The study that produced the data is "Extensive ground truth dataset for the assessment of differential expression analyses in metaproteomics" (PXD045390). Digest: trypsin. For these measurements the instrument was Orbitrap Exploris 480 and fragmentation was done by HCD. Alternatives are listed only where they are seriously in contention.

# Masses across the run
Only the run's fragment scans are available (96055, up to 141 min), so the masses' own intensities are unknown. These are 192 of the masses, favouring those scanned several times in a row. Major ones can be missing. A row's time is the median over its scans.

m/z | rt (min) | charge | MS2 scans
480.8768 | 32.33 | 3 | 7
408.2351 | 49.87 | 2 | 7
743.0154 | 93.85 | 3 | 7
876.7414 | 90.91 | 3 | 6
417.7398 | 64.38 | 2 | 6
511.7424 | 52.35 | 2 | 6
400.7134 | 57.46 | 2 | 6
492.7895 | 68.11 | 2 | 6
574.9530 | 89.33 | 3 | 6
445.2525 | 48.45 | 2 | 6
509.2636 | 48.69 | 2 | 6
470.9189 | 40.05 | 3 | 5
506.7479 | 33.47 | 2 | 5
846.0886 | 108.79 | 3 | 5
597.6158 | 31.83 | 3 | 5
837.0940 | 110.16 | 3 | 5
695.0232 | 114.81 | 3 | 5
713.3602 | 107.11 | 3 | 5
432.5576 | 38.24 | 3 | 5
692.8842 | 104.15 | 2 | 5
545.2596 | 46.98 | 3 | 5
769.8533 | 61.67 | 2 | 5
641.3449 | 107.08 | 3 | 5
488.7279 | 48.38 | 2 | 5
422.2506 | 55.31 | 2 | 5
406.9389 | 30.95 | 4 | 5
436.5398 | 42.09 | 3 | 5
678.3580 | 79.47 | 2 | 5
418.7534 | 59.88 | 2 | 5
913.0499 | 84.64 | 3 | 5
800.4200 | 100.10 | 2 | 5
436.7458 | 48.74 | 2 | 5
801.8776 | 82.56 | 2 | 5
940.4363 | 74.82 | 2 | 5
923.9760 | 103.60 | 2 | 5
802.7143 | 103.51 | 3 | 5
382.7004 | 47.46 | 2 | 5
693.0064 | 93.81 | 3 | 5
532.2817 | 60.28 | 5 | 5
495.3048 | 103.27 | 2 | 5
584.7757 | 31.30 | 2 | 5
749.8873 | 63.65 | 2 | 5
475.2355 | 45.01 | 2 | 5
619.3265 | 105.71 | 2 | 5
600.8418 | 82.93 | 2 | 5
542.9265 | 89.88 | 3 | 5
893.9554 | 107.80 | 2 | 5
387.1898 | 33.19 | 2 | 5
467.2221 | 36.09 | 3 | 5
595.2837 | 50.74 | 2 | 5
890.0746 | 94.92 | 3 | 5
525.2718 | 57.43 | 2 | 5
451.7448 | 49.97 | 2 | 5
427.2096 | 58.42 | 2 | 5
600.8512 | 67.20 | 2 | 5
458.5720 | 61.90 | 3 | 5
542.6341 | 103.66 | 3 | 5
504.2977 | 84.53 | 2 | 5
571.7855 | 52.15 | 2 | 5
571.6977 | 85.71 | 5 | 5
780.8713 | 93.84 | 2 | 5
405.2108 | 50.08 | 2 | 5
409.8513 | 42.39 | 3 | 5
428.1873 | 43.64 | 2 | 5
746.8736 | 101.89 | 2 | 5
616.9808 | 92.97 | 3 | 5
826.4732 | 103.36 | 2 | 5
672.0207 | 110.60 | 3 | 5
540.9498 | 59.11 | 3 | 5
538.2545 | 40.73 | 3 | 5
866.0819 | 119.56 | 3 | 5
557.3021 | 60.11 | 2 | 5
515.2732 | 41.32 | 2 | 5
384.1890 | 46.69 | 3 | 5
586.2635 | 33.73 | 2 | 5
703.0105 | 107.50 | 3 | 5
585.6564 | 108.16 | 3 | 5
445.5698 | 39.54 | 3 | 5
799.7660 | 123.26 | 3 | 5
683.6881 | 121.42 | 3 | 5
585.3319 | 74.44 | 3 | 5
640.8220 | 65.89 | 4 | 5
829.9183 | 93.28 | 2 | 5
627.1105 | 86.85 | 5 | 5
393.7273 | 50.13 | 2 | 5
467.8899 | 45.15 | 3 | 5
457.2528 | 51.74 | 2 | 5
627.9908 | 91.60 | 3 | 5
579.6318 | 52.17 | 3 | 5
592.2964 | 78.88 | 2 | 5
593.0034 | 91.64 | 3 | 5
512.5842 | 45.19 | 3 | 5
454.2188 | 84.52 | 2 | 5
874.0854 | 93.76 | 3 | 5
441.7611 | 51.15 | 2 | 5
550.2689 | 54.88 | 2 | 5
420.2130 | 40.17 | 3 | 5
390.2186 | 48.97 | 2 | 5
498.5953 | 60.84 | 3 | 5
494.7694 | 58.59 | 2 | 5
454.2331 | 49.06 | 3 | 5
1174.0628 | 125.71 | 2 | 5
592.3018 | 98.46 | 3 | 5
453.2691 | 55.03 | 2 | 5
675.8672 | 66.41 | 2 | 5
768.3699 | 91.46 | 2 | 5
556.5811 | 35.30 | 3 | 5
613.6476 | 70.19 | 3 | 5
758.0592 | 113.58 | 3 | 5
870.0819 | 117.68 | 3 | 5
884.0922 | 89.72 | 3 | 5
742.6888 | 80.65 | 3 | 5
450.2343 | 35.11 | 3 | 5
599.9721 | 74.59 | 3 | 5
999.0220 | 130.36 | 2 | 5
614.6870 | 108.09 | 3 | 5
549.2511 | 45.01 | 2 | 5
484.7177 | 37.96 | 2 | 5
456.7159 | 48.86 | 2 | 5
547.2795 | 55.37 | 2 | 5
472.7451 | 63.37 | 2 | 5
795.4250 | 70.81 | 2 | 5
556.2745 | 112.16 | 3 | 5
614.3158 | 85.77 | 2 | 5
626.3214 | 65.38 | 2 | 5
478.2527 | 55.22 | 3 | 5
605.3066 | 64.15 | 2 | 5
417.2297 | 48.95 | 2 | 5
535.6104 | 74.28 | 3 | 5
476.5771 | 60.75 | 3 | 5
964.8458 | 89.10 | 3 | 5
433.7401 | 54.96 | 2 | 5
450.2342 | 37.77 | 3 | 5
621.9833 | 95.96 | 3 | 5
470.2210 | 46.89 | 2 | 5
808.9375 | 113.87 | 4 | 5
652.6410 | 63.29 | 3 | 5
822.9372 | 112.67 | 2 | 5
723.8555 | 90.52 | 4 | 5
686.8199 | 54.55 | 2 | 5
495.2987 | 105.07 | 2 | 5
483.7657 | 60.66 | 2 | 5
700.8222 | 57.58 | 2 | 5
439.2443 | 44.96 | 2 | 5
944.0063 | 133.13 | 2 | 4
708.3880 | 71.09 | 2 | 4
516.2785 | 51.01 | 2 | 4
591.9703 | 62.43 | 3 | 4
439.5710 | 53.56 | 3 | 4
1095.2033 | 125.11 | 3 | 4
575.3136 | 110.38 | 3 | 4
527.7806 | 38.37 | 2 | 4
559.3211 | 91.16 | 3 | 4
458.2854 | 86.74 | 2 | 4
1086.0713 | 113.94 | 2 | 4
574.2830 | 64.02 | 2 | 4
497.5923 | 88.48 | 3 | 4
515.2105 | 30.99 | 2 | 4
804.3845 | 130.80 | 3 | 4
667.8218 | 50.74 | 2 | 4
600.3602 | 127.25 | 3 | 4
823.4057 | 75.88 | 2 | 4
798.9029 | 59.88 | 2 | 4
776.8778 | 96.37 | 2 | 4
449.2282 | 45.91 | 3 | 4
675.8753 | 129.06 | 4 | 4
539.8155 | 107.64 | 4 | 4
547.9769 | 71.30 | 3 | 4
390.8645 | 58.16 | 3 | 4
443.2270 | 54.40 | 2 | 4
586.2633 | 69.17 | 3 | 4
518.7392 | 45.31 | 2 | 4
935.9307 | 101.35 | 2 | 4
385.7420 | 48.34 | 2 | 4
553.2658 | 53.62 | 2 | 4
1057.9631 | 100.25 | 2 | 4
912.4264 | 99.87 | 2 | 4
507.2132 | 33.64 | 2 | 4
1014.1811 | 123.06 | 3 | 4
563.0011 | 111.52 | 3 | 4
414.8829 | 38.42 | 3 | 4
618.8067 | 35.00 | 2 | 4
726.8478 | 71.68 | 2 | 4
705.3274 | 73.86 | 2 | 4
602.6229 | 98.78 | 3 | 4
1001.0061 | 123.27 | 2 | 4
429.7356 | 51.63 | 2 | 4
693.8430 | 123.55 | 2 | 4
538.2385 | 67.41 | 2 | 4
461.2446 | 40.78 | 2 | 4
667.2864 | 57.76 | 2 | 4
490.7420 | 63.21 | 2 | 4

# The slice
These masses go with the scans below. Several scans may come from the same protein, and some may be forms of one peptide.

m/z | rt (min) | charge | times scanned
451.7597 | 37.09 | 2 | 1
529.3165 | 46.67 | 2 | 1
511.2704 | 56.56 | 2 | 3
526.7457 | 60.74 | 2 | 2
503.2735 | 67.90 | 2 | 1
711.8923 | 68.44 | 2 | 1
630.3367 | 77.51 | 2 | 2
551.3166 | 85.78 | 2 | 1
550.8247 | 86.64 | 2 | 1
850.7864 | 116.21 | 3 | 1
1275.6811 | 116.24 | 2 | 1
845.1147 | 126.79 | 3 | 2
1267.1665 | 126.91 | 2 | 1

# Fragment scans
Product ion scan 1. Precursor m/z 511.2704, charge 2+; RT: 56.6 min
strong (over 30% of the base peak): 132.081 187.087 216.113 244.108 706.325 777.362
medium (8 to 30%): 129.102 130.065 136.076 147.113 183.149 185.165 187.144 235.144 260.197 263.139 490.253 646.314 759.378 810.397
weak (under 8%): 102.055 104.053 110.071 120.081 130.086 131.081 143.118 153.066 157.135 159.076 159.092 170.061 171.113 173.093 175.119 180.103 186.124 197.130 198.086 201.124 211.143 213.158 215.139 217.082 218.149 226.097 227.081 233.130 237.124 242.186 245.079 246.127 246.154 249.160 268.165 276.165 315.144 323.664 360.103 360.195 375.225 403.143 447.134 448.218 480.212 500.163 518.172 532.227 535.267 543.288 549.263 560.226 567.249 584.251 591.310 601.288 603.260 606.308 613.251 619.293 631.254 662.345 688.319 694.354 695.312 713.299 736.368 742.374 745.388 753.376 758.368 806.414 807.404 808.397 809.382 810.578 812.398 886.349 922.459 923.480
Peak labels: 104.053 Imm-M; 175.119 y1; 185.165 a2; 213.158 b2; 276.165 y2; 360.195 b3; 591.310 y5; 662.345 y6; 745.388 y7-CH4SO; 809.382 y7; 922.459 y8
Possible identities:
#1 VLM(+15.99)ASLDTR (0.80)
#2 VYLPTSDAR (0.05)
Another sequence also explains some of the peaks.
From: Signal recognition particle protein (ffh, Q1MAK7, Rhizobium johnstonii), if the peptide is right
Likely co-fragmented peptide: GWASEDDLK (2+), giving 147.113 y1; 244.108 b2; 260.197 y2; 315.144 b3; 375.225 y3; 490.253 y4; 619.293 y5; 706.325 y6; 777.362 y7

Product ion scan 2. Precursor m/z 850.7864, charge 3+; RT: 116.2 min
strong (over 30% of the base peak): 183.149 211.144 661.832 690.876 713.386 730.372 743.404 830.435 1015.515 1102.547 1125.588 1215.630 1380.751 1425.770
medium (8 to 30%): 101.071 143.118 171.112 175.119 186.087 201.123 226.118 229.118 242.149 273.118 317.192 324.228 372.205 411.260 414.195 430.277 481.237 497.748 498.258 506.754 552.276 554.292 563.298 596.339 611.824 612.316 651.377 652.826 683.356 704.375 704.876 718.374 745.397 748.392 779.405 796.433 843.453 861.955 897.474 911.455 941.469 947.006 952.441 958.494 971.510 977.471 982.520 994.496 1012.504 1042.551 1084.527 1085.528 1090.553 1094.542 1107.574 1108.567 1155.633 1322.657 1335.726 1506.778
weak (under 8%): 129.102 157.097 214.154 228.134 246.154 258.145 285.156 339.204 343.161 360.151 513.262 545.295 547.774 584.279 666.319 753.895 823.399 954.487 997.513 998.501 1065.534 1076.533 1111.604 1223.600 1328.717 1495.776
Peak labels: 101.071 a1; 143.118 int LG-CO; 171.112 int LG; 175.119 y1; 183.149 int LP-CO; 186.087 int AN; 201.123 int IS; 211.144 int LP; 214.154 a2; 228.134 int NI; 229.118 int ID; 242.149 b2; 246.154 y2; 258.145 int ISG; 273.118 int SGQ; 317.192 y3; 324.228 int LPI; 343.161 int NID; 360.151 int SGQS; 372.205 y7(2+); 411.260 int PIIS; 414.195 int ANID; 430.277 y4; 481.237 b5-NH3; 498.258 int PTDIA; 552.276 b6-NH3; 596.339 int PIISGQ; 666.319 b7-NH3; 704.375 y14-H2O(2+); 704.876 y14-NH3(2+); 713.386 y14(2+); 743.404 y7; 779.405 b8-NH3; 796.433 b8; 830.435 y8; 911.455 b9; 941.469 y9-NH3; 958.494 y9; 982.520 y19-H2O(2+); 994.496 b10-H2O; 997.513 y10-H2O; 1012.504 b10; 1015.515 y10; 1084.527 y11-H2O; 1085.528 y11-NH3; 1102.547 y11; 1107.574 b11-H2O; 1108.567 b11-NH3; 1125.588 b11; 1215.630 y12; 1328.717 y13; 1335.726 b13; 1425.770 y14
Possible identities:
#1 QLGAQANIDTLPIISGQSPTDIAAR (0.99)
From: Signal recognition particle protein (ffh, Q1MAK7, Rhizobium johnstonii)

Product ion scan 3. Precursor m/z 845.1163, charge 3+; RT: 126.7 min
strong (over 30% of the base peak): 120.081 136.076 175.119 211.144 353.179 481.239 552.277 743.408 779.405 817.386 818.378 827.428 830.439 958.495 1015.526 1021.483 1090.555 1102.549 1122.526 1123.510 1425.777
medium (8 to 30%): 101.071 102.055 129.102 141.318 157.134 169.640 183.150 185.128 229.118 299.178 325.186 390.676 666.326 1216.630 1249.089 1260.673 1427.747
Compared with scan 2, this peptide measures about 17.01 Da lighter. Recurring here: scan 2's y1, y7, y8, y9, y10, y11 and y14. Shifted by that mass: scan 2's b8 to 779.405.
Peak labels: 101.071 Imm-Q; 157.134 int IA-CO; 175.119 y1; 183.150 int LP-CO; 185.128 int IA; 211.144 int LP; 229.118 int ID; 325.186 a4; 353.179 b4; 481.239 b5; 552.277 b6; 666.326 b7; 743.408 y7; 779.405 b8; 830.439 y8; 958.495 y9; 1015.526 y10; 1090.555 b11-H2O; 1102.549 y11; 1425.777 y14
Possible identities:
#1 (-17.03)-QLGAQANIDTLPIISGQSPTDIAAR (0.99)
From: Signal recognition particle protein (ffh, Q1MAK7, Rhizobium johnstonii)

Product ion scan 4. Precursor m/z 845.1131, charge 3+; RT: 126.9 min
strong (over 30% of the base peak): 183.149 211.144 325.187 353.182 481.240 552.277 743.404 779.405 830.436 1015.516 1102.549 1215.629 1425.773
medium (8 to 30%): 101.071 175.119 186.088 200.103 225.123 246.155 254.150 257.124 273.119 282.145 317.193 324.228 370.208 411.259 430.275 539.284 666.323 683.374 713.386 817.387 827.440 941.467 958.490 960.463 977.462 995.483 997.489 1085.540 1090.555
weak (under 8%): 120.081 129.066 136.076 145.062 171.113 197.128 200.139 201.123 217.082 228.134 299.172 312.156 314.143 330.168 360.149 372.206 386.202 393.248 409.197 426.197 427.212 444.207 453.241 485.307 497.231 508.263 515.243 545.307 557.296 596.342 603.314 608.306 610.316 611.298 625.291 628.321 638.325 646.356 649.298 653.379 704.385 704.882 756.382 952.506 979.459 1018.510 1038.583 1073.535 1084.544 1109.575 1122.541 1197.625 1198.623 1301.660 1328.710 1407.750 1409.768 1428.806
The same precursor as scan 3 and at about the same time. The peaks in common include that scan's b8, y1, y7, y8, y9, y10, y11 and y14.
Peak labels: 101.071 Imm-Q; 129.066 int GA; 145.062 int SG; 171.113 int LG; 175.119 y1; 183.149 int LP-CO; 186.088 int AN; 197.128 a2; 200.103 int AQ; 200.139 int NI-CO; 201.123 int IS; 211.144 int LP; 217.082 int DT; 225.123 b2; 228.134 int NI; 246.155 y2; 254.150 a3; 257.124 int GAQ; 273.119 int SGQ; 282.145 b3; 299.172 int ANI; 312.156 int IDT-H2O; 314.143 int QAN; 317.193 y3; 324.228 int LPI; 325.187 a4; 330.168 int IDT; 353.182 b4; 360.149 int SGQS; 370.208 int LGAQ; 372.206 y7(2+); 386.202 int ISGQ; 411.259 int PIIS; 430.275 y4; 444.207 int NIDT; 481.240 b5; 508.263 y10(2+); 545.307 y5; 552.277 b6; 596.342 int PIISGQ; 638.325 a7; 646.356 y6; 649.298 b7-NH3; 666.323 b7; 704.385 y14-H2O(2+); 704.882 y14-NH3(2+); 713.386 y14(2+); 743.404 y7; 779.405 b8; 830.436 y8; 941.467 y9-NH3; 958.490 y9; 977.462 b10-H2O; 995.483 b10; 1015.516 y10; 1084.544 y11-H2O; 1090.555 b11-H2O; 1102.549 y11; 1197.625 y12-H2O; 1198.623 y12-H2O M+1; 1215.629 y12; 1301.660 b13-NH3; 1328.710 y13; 1407.750 y14-H2O; 1425.773 y14
Possible identities:
#1 (-17.03)-QLGAQANIDTLPIISGQSPTDIAAR (0.99)
From: Signal recognition particle protein (ffh, Q1MAK7, Rhizobium johnstonii)

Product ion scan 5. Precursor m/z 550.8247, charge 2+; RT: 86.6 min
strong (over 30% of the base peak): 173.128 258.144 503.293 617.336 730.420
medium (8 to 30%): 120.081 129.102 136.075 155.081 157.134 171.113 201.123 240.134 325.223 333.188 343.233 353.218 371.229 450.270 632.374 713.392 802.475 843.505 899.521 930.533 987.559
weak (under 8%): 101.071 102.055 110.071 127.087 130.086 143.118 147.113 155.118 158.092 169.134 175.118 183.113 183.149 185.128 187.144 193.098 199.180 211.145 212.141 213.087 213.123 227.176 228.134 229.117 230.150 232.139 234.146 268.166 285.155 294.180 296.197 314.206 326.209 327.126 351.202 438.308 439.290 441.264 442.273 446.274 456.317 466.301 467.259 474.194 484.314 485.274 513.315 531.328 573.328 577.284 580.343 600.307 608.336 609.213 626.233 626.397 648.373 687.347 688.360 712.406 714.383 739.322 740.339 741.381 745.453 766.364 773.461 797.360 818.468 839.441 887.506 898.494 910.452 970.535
Peak labels: 143.118 a2; 158.092 y1-NH3; 171.113 b2; 173.128 int SI-CO; 175.118 y1; 183.113 int SI-H2O; 199.180 int IL-CO; 201.123 int SI; 227.176 int IL; 228.134 int LN; 230.150 a3; 232.139 y2; 240.134 b3-H2O; 258.144 b3; 285.155 int LNG; 296.197 int SIL-H2O; 314.206 int SIL; 333.188 y3; 343.233 a4; 353.218 b4-H2O; 371.229 b4; 446.274 y4; 456.317 a5; 466.301 b5-H2O; 484.314 b5; 503.293 y5; 580.343 b6-H2O; 600.307 y6-NH3; 617.336 y6; 712.406 y7-H2O; 713.392 y7-NH3; 730.420 y7; 843.505 y8; 930.533 y9; 970.535 y10-NH3; 987.559 y10
Possible identities:
#1 LGSILNGLTGR (0.99)
From: Signal recognition particle protein (ffh, Q1MAK7, Rhizobium johnstonii)

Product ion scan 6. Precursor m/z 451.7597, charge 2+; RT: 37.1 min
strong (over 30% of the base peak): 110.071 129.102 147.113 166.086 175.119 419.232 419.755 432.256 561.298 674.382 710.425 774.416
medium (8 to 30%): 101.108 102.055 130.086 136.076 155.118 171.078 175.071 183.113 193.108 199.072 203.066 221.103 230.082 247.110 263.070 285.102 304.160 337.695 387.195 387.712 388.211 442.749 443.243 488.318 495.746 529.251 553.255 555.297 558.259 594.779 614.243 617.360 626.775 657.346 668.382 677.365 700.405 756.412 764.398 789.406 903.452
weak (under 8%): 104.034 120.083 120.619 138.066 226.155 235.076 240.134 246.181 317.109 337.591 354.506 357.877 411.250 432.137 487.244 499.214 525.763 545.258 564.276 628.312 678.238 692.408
Peak labels: 101.108 a1; 129.102 y1-H2O; 130.086 y1-NH3; 147.113 y1; 226.155 b2; 246.181 y2; 387.712 y7(2+); 442.749 prec-H2O(2+); 443.243 prec-NH3(2+); 657.346 b6; 677.365 y6; 692.408 b7-CH4SO; 756.412 b7; 774.416 y7
Possible identities:
#1 KPGQM(+15.99)VVK (0.98)
From: Signal recognition particle protein (ffh, Q1MAK7, Rhizobium johnstonii)

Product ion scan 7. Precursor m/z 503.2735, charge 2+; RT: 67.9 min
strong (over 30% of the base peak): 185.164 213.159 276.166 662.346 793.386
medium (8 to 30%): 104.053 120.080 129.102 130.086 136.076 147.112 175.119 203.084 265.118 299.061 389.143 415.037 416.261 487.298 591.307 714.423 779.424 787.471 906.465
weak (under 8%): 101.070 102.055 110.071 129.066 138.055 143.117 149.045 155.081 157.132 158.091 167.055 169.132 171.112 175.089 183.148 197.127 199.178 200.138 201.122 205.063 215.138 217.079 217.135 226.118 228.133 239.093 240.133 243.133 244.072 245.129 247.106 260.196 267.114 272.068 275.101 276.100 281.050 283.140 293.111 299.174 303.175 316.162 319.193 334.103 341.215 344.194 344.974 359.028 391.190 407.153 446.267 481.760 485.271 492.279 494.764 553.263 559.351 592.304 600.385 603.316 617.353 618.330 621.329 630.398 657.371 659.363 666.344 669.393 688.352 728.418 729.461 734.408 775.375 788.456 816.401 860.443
Peak labels: 104.053 Imm-M; 158.091 y1-NH3; 175.089 int MA-CO; 175.119 y1; 185.164 a2; 201.122 int SL; 203.084 int MA; 213.159 b2; 217.079 int DT; 217.135 int LM-CO; 245.129 int LM; 276.166 y2; 391.190 y3; 494.764 prec-NH3(2+); 591.307 y5; 662.346 y6; 775.375 y7-H2O; 793.386 y7; 906.465 y8
Possible identities:
#1 VLMASLDTR (0.99)
From: Signal recognition particle protein (ffh, Q1MAK7, Rhizobium johnstonii)

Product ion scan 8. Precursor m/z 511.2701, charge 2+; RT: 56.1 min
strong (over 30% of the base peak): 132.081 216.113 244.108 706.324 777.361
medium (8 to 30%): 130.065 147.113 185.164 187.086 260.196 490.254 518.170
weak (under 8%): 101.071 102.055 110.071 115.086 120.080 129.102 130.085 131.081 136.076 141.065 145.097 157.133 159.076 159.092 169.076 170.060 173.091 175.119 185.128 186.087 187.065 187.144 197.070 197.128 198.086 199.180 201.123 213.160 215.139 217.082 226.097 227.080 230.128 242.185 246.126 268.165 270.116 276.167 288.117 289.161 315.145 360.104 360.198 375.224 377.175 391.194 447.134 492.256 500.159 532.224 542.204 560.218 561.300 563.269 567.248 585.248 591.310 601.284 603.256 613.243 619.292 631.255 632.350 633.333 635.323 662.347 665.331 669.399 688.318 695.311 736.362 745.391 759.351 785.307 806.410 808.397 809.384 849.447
Compared with scan 7, the neutral mass is about 15.99 Da heavier. Shared peaks include scan 7's b2, y1, y2, y3, y5 and y6. Shifted by that mass: that scan's y7 to 809.384.
Peak labels: 175.119 y1; 185.164 a2; 213.160 b2; 276.167 y2; 360.198 b3; 391.194 y3; 591.310 y5; 662.347 y6; 809.384 y7
Possible identities:
#1 VLM(+15.99)ASLDTR (0.90)
From: Signal recognition particle protein (ffh, Q1MAK7, Rhizobium johnstonii)
Likely co-fragmented peptide: GWASEDDLK (2+), giving 147.113 y1; 244.108 b2; 260.196 y2; 315.145 b3; 375.224 y3; 490.254 y4; 619.292 y5; 706.324 y6; 777.361 y7

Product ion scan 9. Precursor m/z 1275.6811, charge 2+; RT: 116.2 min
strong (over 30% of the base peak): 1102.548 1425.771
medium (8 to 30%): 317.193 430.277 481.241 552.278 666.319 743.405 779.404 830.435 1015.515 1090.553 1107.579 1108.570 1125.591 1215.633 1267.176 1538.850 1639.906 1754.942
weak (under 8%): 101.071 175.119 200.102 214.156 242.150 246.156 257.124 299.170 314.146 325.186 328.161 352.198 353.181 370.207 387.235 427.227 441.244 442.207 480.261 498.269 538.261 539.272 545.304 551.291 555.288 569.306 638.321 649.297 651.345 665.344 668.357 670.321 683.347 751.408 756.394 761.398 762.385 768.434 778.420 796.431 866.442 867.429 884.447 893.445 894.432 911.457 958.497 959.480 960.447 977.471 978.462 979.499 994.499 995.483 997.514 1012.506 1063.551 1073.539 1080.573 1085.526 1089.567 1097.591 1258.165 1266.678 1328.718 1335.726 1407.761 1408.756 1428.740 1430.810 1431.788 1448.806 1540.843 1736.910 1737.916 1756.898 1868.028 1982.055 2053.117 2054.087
Same neutral mass as scan 2, in a different charge state and at about the same time. Recurring here: scan 2's y7, y8, y9, y10, y11, y12, y13 and y14.
Peak labels: 101.071 a1; 175.119 y1; 200.102 int AQ; 214.156 a2; 242.150 b2; 246.156 y2; 257.124 int GAQ; 299.170 b3; 314.146 int QAN; 317.193 y3; 328.161 int GAQA; 352.198 b4-H2O; 353.181 b4-NH3; 370.207 b4; 427.227 int QANI; 430.277 y4; 480.261 b5-H2O; 481.241 b5-NH3; 498.269 b5; 545.304 y5; 551.291 b6-H2O; 552.278 b6-NH3; 569.306 b6; 666.319 b7-NH3; 683.347 b7; 743.405 y7; 768.434 a8; 778.420 b8-H2O; 779.404 b8-NH3; 796.431 b8; 830.435 y8; 893.445 b9-H2O; 894.432 b9-NH3; 911.457 b9; 958.497 y9; 994.499 b10-H2O; 995.483 b10-NH3; 997.514 y10-H2O; 1012.506 b10; 1015.515 y10; 1085.526 y11-NH3; 1097.591 a11; 1102.548 y11; 1107.579 b11-H2O; 1108.570 b11-NH3; 1125.591 b11; 1215.633 y12; 1266.678 prec-H2O(2+); 1267.176 prec-NH3(2+); 1328.718 y13; 1335.726 b13; 1407.761 y14-H2O; 1408.756 y14-NH3; 1425.771 y14; 1430.810 b14-H2O; 1431.788 b14-NH3; 1448.806 b14; 1538.850 y15; 1639.906 y16; 1736.910 y17-H2O; 1737.916 y17-NH3; 1754.942 y17; 1868.028 y18; 1982.055 y19
Possible identities:
#1 QLGAQANIDTLPIISGQSPTDIAAR (0.99)
From: Signal recognition particle protein (ffh, Q1MAK7, Rhizobium johnstonii)

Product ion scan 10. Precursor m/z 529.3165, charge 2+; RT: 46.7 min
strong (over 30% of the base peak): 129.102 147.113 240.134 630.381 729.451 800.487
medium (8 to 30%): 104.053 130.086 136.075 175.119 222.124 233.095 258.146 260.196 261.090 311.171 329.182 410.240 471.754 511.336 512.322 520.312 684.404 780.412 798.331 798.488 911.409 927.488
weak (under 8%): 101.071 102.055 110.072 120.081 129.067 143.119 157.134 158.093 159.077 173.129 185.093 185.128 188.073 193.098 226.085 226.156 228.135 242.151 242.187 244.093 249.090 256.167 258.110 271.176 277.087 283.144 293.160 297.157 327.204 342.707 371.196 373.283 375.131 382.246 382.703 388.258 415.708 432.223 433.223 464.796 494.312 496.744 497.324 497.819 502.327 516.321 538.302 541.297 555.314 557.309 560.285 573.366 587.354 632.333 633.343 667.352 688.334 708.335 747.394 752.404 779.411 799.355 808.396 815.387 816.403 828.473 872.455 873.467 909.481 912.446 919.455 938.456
Peak labels: 102.055 a1; 129.102 y1-H2O; 130.086 y1-NH3; 147.113 y1; 228.135 int AVG; 240.134 b2-H2O; 242.187 y2-H2O; 258.110 int GAE; 258.146 b2; 260.196 y2; 311.171 b3-H2O; 329.182 b3; 373.283 y3; 410.240 b4-H2O; 464.796 y9(2+); 502.327 y4; 520.312 prec-H2O(2+); 538.302 b6-H2O; 573.366 y5; 630.381 y6; 667.352 b7-H2O; 729.451 y7; 800.487 y8
Possible identities:
#1 EKAVGAEILK (0.99)
From: Signal recognition particle protein (ffh, Q1MAK7, Rhizobium johnstonii)
Likely co-fragmented peptide: LAAIQGAEQR (2+), giving 175.119 y1; 185.128 b2; 256.167 b3; 432.223 y3; 688.334 y6; 872.455 y8

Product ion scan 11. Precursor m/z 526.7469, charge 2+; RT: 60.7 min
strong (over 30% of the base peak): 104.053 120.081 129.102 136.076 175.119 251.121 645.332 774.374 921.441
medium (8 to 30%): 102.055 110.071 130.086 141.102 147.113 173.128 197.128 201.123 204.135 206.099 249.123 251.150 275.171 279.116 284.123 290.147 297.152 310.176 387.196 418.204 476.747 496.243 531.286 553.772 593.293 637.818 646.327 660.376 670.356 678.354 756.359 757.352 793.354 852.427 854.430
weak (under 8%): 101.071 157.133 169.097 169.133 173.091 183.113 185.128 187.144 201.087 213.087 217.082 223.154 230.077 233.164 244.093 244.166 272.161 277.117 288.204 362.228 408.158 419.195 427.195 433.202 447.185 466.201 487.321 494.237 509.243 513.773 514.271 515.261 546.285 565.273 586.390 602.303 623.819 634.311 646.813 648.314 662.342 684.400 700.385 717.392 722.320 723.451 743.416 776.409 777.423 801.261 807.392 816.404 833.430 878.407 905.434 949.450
Peak labels: 101.071 Imm-Q; 102.055 Imm-E; 104.053 Imm-M; 120.081 Imm-F; 175.119 y1; 251.121 a2; 279.116 b2; 290.147 y2; 408.158 b3; 418.204 y3; 531.286 y4; 645.332 y5; 756.359 y6-H2O; 757.352 y6-NH3; 774.374 y6; 921.441 y7
Possible identities:
#1 MFENLQDR (0.99)
From: Signal recognition particle protein (ffh, Q1MAK7, Rhizobium johnstonii)

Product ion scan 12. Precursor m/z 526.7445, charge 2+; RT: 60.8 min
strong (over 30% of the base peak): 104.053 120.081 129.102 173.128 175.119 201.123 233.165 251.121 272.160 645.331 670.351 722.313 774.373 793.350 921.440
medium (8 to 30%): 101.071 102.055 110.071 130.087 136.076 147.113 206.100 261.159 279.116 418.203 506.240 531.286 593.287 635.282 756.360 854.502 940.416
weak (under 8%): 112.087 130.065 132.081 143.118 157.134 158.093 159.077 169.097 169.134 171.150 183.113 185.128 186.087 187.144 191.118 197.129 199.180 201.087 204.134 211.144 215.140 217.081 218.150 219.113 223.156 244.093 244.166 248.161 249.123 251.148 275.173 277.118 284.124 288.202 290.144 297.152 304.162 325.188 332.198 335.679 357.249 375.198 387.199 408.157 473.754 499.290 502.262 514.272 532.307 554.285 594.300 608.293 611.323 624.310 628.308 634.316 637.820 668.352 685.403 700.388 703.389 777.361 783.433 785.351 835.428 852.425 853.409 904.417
Same precursor as scan 11 and at about the same time. Shared peaks include scan 11's b3, y1, y2, y3, y4, y5, y6 and y7.
Peak labels: 101.071 Imm-Q; 102.055 Imm-E; 104.053 Imm-M; 112.087 Imm-R-NH3; 120.081 Imm-F; 158.093 y1-NH3; 175.119 y1; 251.121 a2; 279.116 b2; 290.144 y2; 408.157 b3; 418.203 y3; 531.286 y4; 628.308 y5-NH3; 635.282 b5; 645.331 y5; 756.360 y6-H2O; 774.373 y6; 904.417 y7-NH3; 921.440 y7
Possible identities:
#1 MFENLQDR (0.99)
From: Signal recognition particle protein (ffh, Q1MAK7, Rhizobium johnstonii)

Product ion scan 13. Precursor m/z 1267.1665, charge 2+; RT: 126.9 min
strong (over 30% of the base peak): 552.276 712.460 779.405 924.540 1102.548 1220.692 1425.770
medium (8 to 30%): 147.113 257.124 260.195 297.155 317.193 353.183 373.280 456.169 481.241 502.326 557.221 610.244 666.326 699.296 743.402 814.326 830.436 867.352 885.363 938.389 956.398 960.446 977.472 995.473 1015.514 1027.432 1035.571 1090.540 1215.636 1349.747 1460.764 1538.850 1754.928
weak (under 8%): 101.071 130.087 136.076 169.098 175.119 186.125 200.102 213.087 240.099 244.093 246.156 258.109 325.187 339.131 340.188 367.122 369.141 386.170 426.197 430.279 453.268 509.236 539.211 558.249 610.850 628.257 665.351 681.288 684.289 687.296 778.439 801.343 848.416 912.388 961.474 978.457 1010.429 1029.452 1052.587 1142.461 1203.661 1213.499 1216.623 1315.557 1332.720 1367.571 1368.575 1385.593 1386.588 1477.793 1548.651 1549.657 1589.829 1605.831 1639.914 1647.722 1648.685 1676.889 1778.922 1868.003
Same neutral mass as scan 4, at another charge and at about the same time. The peaks in common include scan 4's y3, y4, y7, y8, y10, y11, y12 and y14.
Peak labels: 101.071 Imm-Q; 175.119 y1; 246.156 y2; 257.124 int GAQ; 317.193 y3; 325.187 a4; 353.183 b4; 430.279 y4; 481.241 b5; 552.276 b6; 666.326 b7; 743.402 y7; 779.405 b8; 830.436 y8; 977.472 b10-H2O; 978.457 b10-NH3; 995.473 b10; 1015.514 y10; 1090.540 b11-H2O; 1102.548 y11; 1215.636 y12; 1425.770 y14; 1538.850 y15; 1639.914 y16; 1754.928 y17; 1868.003 y18
Possible identities:
#1 (-17.03)-QLGAQANIDTLPIISGQSPTDIAAR (0.99)
From: Signal recognition particle protein (ffh, Q1MAK7, Rhizobium johnstonii)

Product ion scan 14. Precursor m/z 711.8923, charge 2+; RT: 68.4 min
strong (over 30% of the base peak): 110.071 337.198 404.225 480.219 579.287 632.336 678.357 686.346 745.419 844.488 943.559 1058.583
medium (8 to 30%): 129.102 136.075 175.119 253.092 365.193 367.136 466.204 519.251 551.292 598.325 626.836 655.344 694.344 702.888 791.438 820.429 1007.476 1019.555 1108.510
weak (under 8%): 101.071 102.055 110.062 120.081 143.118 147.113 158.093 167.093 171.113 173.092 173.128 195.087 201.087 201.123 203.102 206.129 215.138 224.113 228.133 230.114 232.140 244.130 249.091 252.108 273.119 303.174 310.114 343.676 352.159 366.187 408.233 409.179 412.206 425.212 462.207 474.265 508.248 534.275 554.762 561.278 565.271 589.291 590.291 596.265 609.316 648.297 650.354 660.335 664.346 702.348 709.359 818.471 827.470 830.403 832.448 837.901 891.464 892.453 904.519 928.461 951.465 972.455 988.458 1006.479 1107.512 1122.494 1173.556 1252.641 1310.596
Peak labels: 110.071 Imm-H; 143.118 a2; 158.093 y1-NH3; 167.093 int GH-CO; 171.113 b2; 173.092 int TA; 175.119 y1; 195.087 int GH; 228.133 b3; 230.114 int TAG; 232.140 y2; 252.108 int GGH; 253.092 int HD; 303.174 y3; 310.114 int GHD; 337.198 a4; 352.159 int HDV; 365.193 b4; 367.136 int GGHD; 404.225 y4; 409.179 int GHDV; 462.207 b5-H2O; 480.219 b5; 519.251 y5; 551.292 a6; 561.278 b6-H2O; 579.287 b6; 598.325 y11(2+); 626.836 y12(2+); 632.336 y6; 655.344 y13(2+); 678.357 b7; 702.888 prec-H2O(2+); 745.419 y7; 791.438 b8; 827.470 y8-NH3; 844.488 y8; 904.519 b9; 943.559 y9; 1019.555 b10; 1058.583 y10
Possible identities:
#1 LGGHDVVILDTAGR (0.99)
From: Signal recognition particle protein (ffh, Q1MAK7, Rhizobium johnstonii)
Likely co-fragmented peptide: ETLDHLAEESANHPDLADR (3+), giving 474.265 y4; 589.291 y5; 596.265 b5; 686.346 y6

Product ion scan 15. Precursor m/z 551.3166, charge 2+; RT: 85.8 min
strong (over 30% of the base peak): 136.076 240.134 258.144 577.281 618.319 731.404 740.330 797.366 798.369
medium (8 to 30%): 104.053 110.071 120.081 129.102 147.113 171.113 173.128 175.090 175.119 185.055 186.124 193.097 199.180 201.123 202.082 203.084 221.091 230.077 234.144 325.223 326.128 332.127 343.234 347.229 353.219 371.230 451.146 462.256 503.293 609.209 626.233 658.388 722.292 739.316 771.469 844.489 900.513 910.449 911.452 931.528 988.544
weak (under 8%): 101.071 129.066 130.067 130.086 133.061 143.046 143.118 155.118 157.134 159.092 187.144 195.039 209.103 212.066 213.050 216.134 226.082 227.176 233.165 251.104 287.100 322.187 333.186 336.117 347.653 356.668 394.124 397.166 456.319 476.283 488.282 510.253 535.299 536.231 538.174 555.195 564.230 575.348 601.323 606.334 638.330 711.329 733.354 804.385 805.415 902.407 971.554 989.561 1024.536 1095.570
Against scan 5, the neutral mass is about 0.98 Da heavier. Shared peaks include that scan's b2, b3, b4, y1, y3 and y5. Shifted by that mass: scan 5's y6 to 618.319, y7 to 731.404, y8 to 844.489, y9 to 931.528, y10 to 988.544.
Peak labels: 143.118 a2; 171.113 b2; 175.119 y1; 240.134 b3-H2O; 258.144 b3; 333.186 y3; 343.234 a4; 353.219 b4-H2O; 371.230 b4; 503.293 y5; 618.319 y6; 731.404 y7; 844.489 y8; 931.528 y9; 988.544 y10
Possible identities:
#1 LGSILN(+0.98)GLTGR (0.99)
From: Signal recognition particle protein (ffh, Q1MAK7, Rhizobium johnstonii)

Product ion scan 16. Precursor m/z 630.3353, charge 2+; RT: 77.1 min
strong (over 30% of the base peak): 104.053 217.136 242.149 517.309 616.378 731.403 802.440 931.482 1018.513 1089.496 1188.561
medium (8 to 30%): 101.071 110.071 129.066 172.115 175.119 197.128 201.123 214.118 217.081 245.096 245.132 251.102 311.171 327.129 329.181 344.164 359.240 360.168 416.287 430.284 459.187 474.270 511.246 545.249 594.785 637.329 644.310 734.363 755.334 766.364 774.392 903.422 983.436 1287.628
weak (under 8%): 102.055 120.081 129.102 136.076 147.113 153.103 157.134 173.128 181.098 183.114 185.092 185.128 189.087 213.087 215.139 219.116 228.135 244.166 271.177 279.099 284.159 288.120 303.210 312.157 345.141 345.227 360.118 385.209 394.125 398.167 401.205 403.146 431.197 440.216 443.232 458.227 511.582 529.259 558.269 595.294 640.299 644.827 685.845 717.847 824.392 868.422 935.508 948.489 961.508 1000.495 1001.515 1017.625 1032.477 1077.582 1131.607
Peak labels: 101.071 a2; 102.055 Imm-E; 129.066 b2; 175.119 y1; 242.149 b3; 271.177 y2-NH3; 288.120 int SEA; 311.171 b4-H2O; 329.181 b4; 359.240 y3; 401.205 int ALSE; 403.146 int SEAD; 440.216 b5-H2O; 458.227 b5; 511.246 b6-H2O; 517.309 y5; 529.259 b6; 616.378 y6; 731.403 y7; 802.440 y8; 931.482 y9; 1000.495 y10-H2O; 1018.513 y10; 1131.607 y11
Possible identities:
#1 GALSEADVSAALR (0.99)
From: Signal recognition particle protein (ffh, Q1MAK7, Rhizobium johnstonii)
Likely co-fragmented peptide: MLDPM(+15.99)VVGEEHYEVAR (3+), giving 245.132 b2; 637.329 y5; 774.392 y6; 1032.477 y8; 1089.496 y9; 1188.561 y10; 1287.628 y11

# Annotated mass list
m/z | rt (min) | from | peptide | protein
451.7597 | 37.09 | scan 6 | KPGQM(+15.99)VVK | ffh
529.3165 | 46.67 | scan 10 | EKAVGAEILK | ffh
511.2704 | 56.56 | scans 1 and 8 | VLM(+15.99)ASLDTR | ffh
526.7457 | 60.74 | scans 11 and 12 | MFENLQDR | ffh
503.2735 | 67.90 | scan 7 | VLMASLDTR | ffh
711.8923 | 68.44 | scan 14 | LGGHDVVILDTAGR | ffh
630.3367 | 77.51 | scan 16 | GALSEADVSAALR | ffh
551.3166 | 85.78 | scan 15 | LGSILN(+0.98)GLTGR | ffh
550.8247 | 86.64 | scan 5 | LGSILNGLTGR | ffh
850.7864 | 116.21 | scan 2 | QLGAQANIDTLPIISGQSPTDIAAR | ffh
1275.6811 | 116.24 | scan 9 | QLGAQANIDTLPIISGQSPTDIAAR | ffh
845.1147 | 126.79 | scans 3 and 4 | (-17.03)-QLGAQANIDTLPIISGQSPTDIAAR | ffh
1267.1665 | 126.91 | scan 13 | (-17.03)-QLGAQANIDTLPIISGQSPTDIAAR | ffh

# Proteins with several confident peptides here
- Scans 2, 3, 4, 5, 6, 7, 8, 9, 10, 11, 12, 13, 14, 15 and 16: 8 peptides of Signal recognition particle protein (ffh, Q1MAK7, Rhizobium johnstonii). These scans cover residues 1-32, 57-66, 69-76, 132-140, 150-174 and 181-194 of its 528 residues. Scan 1 may belong here too.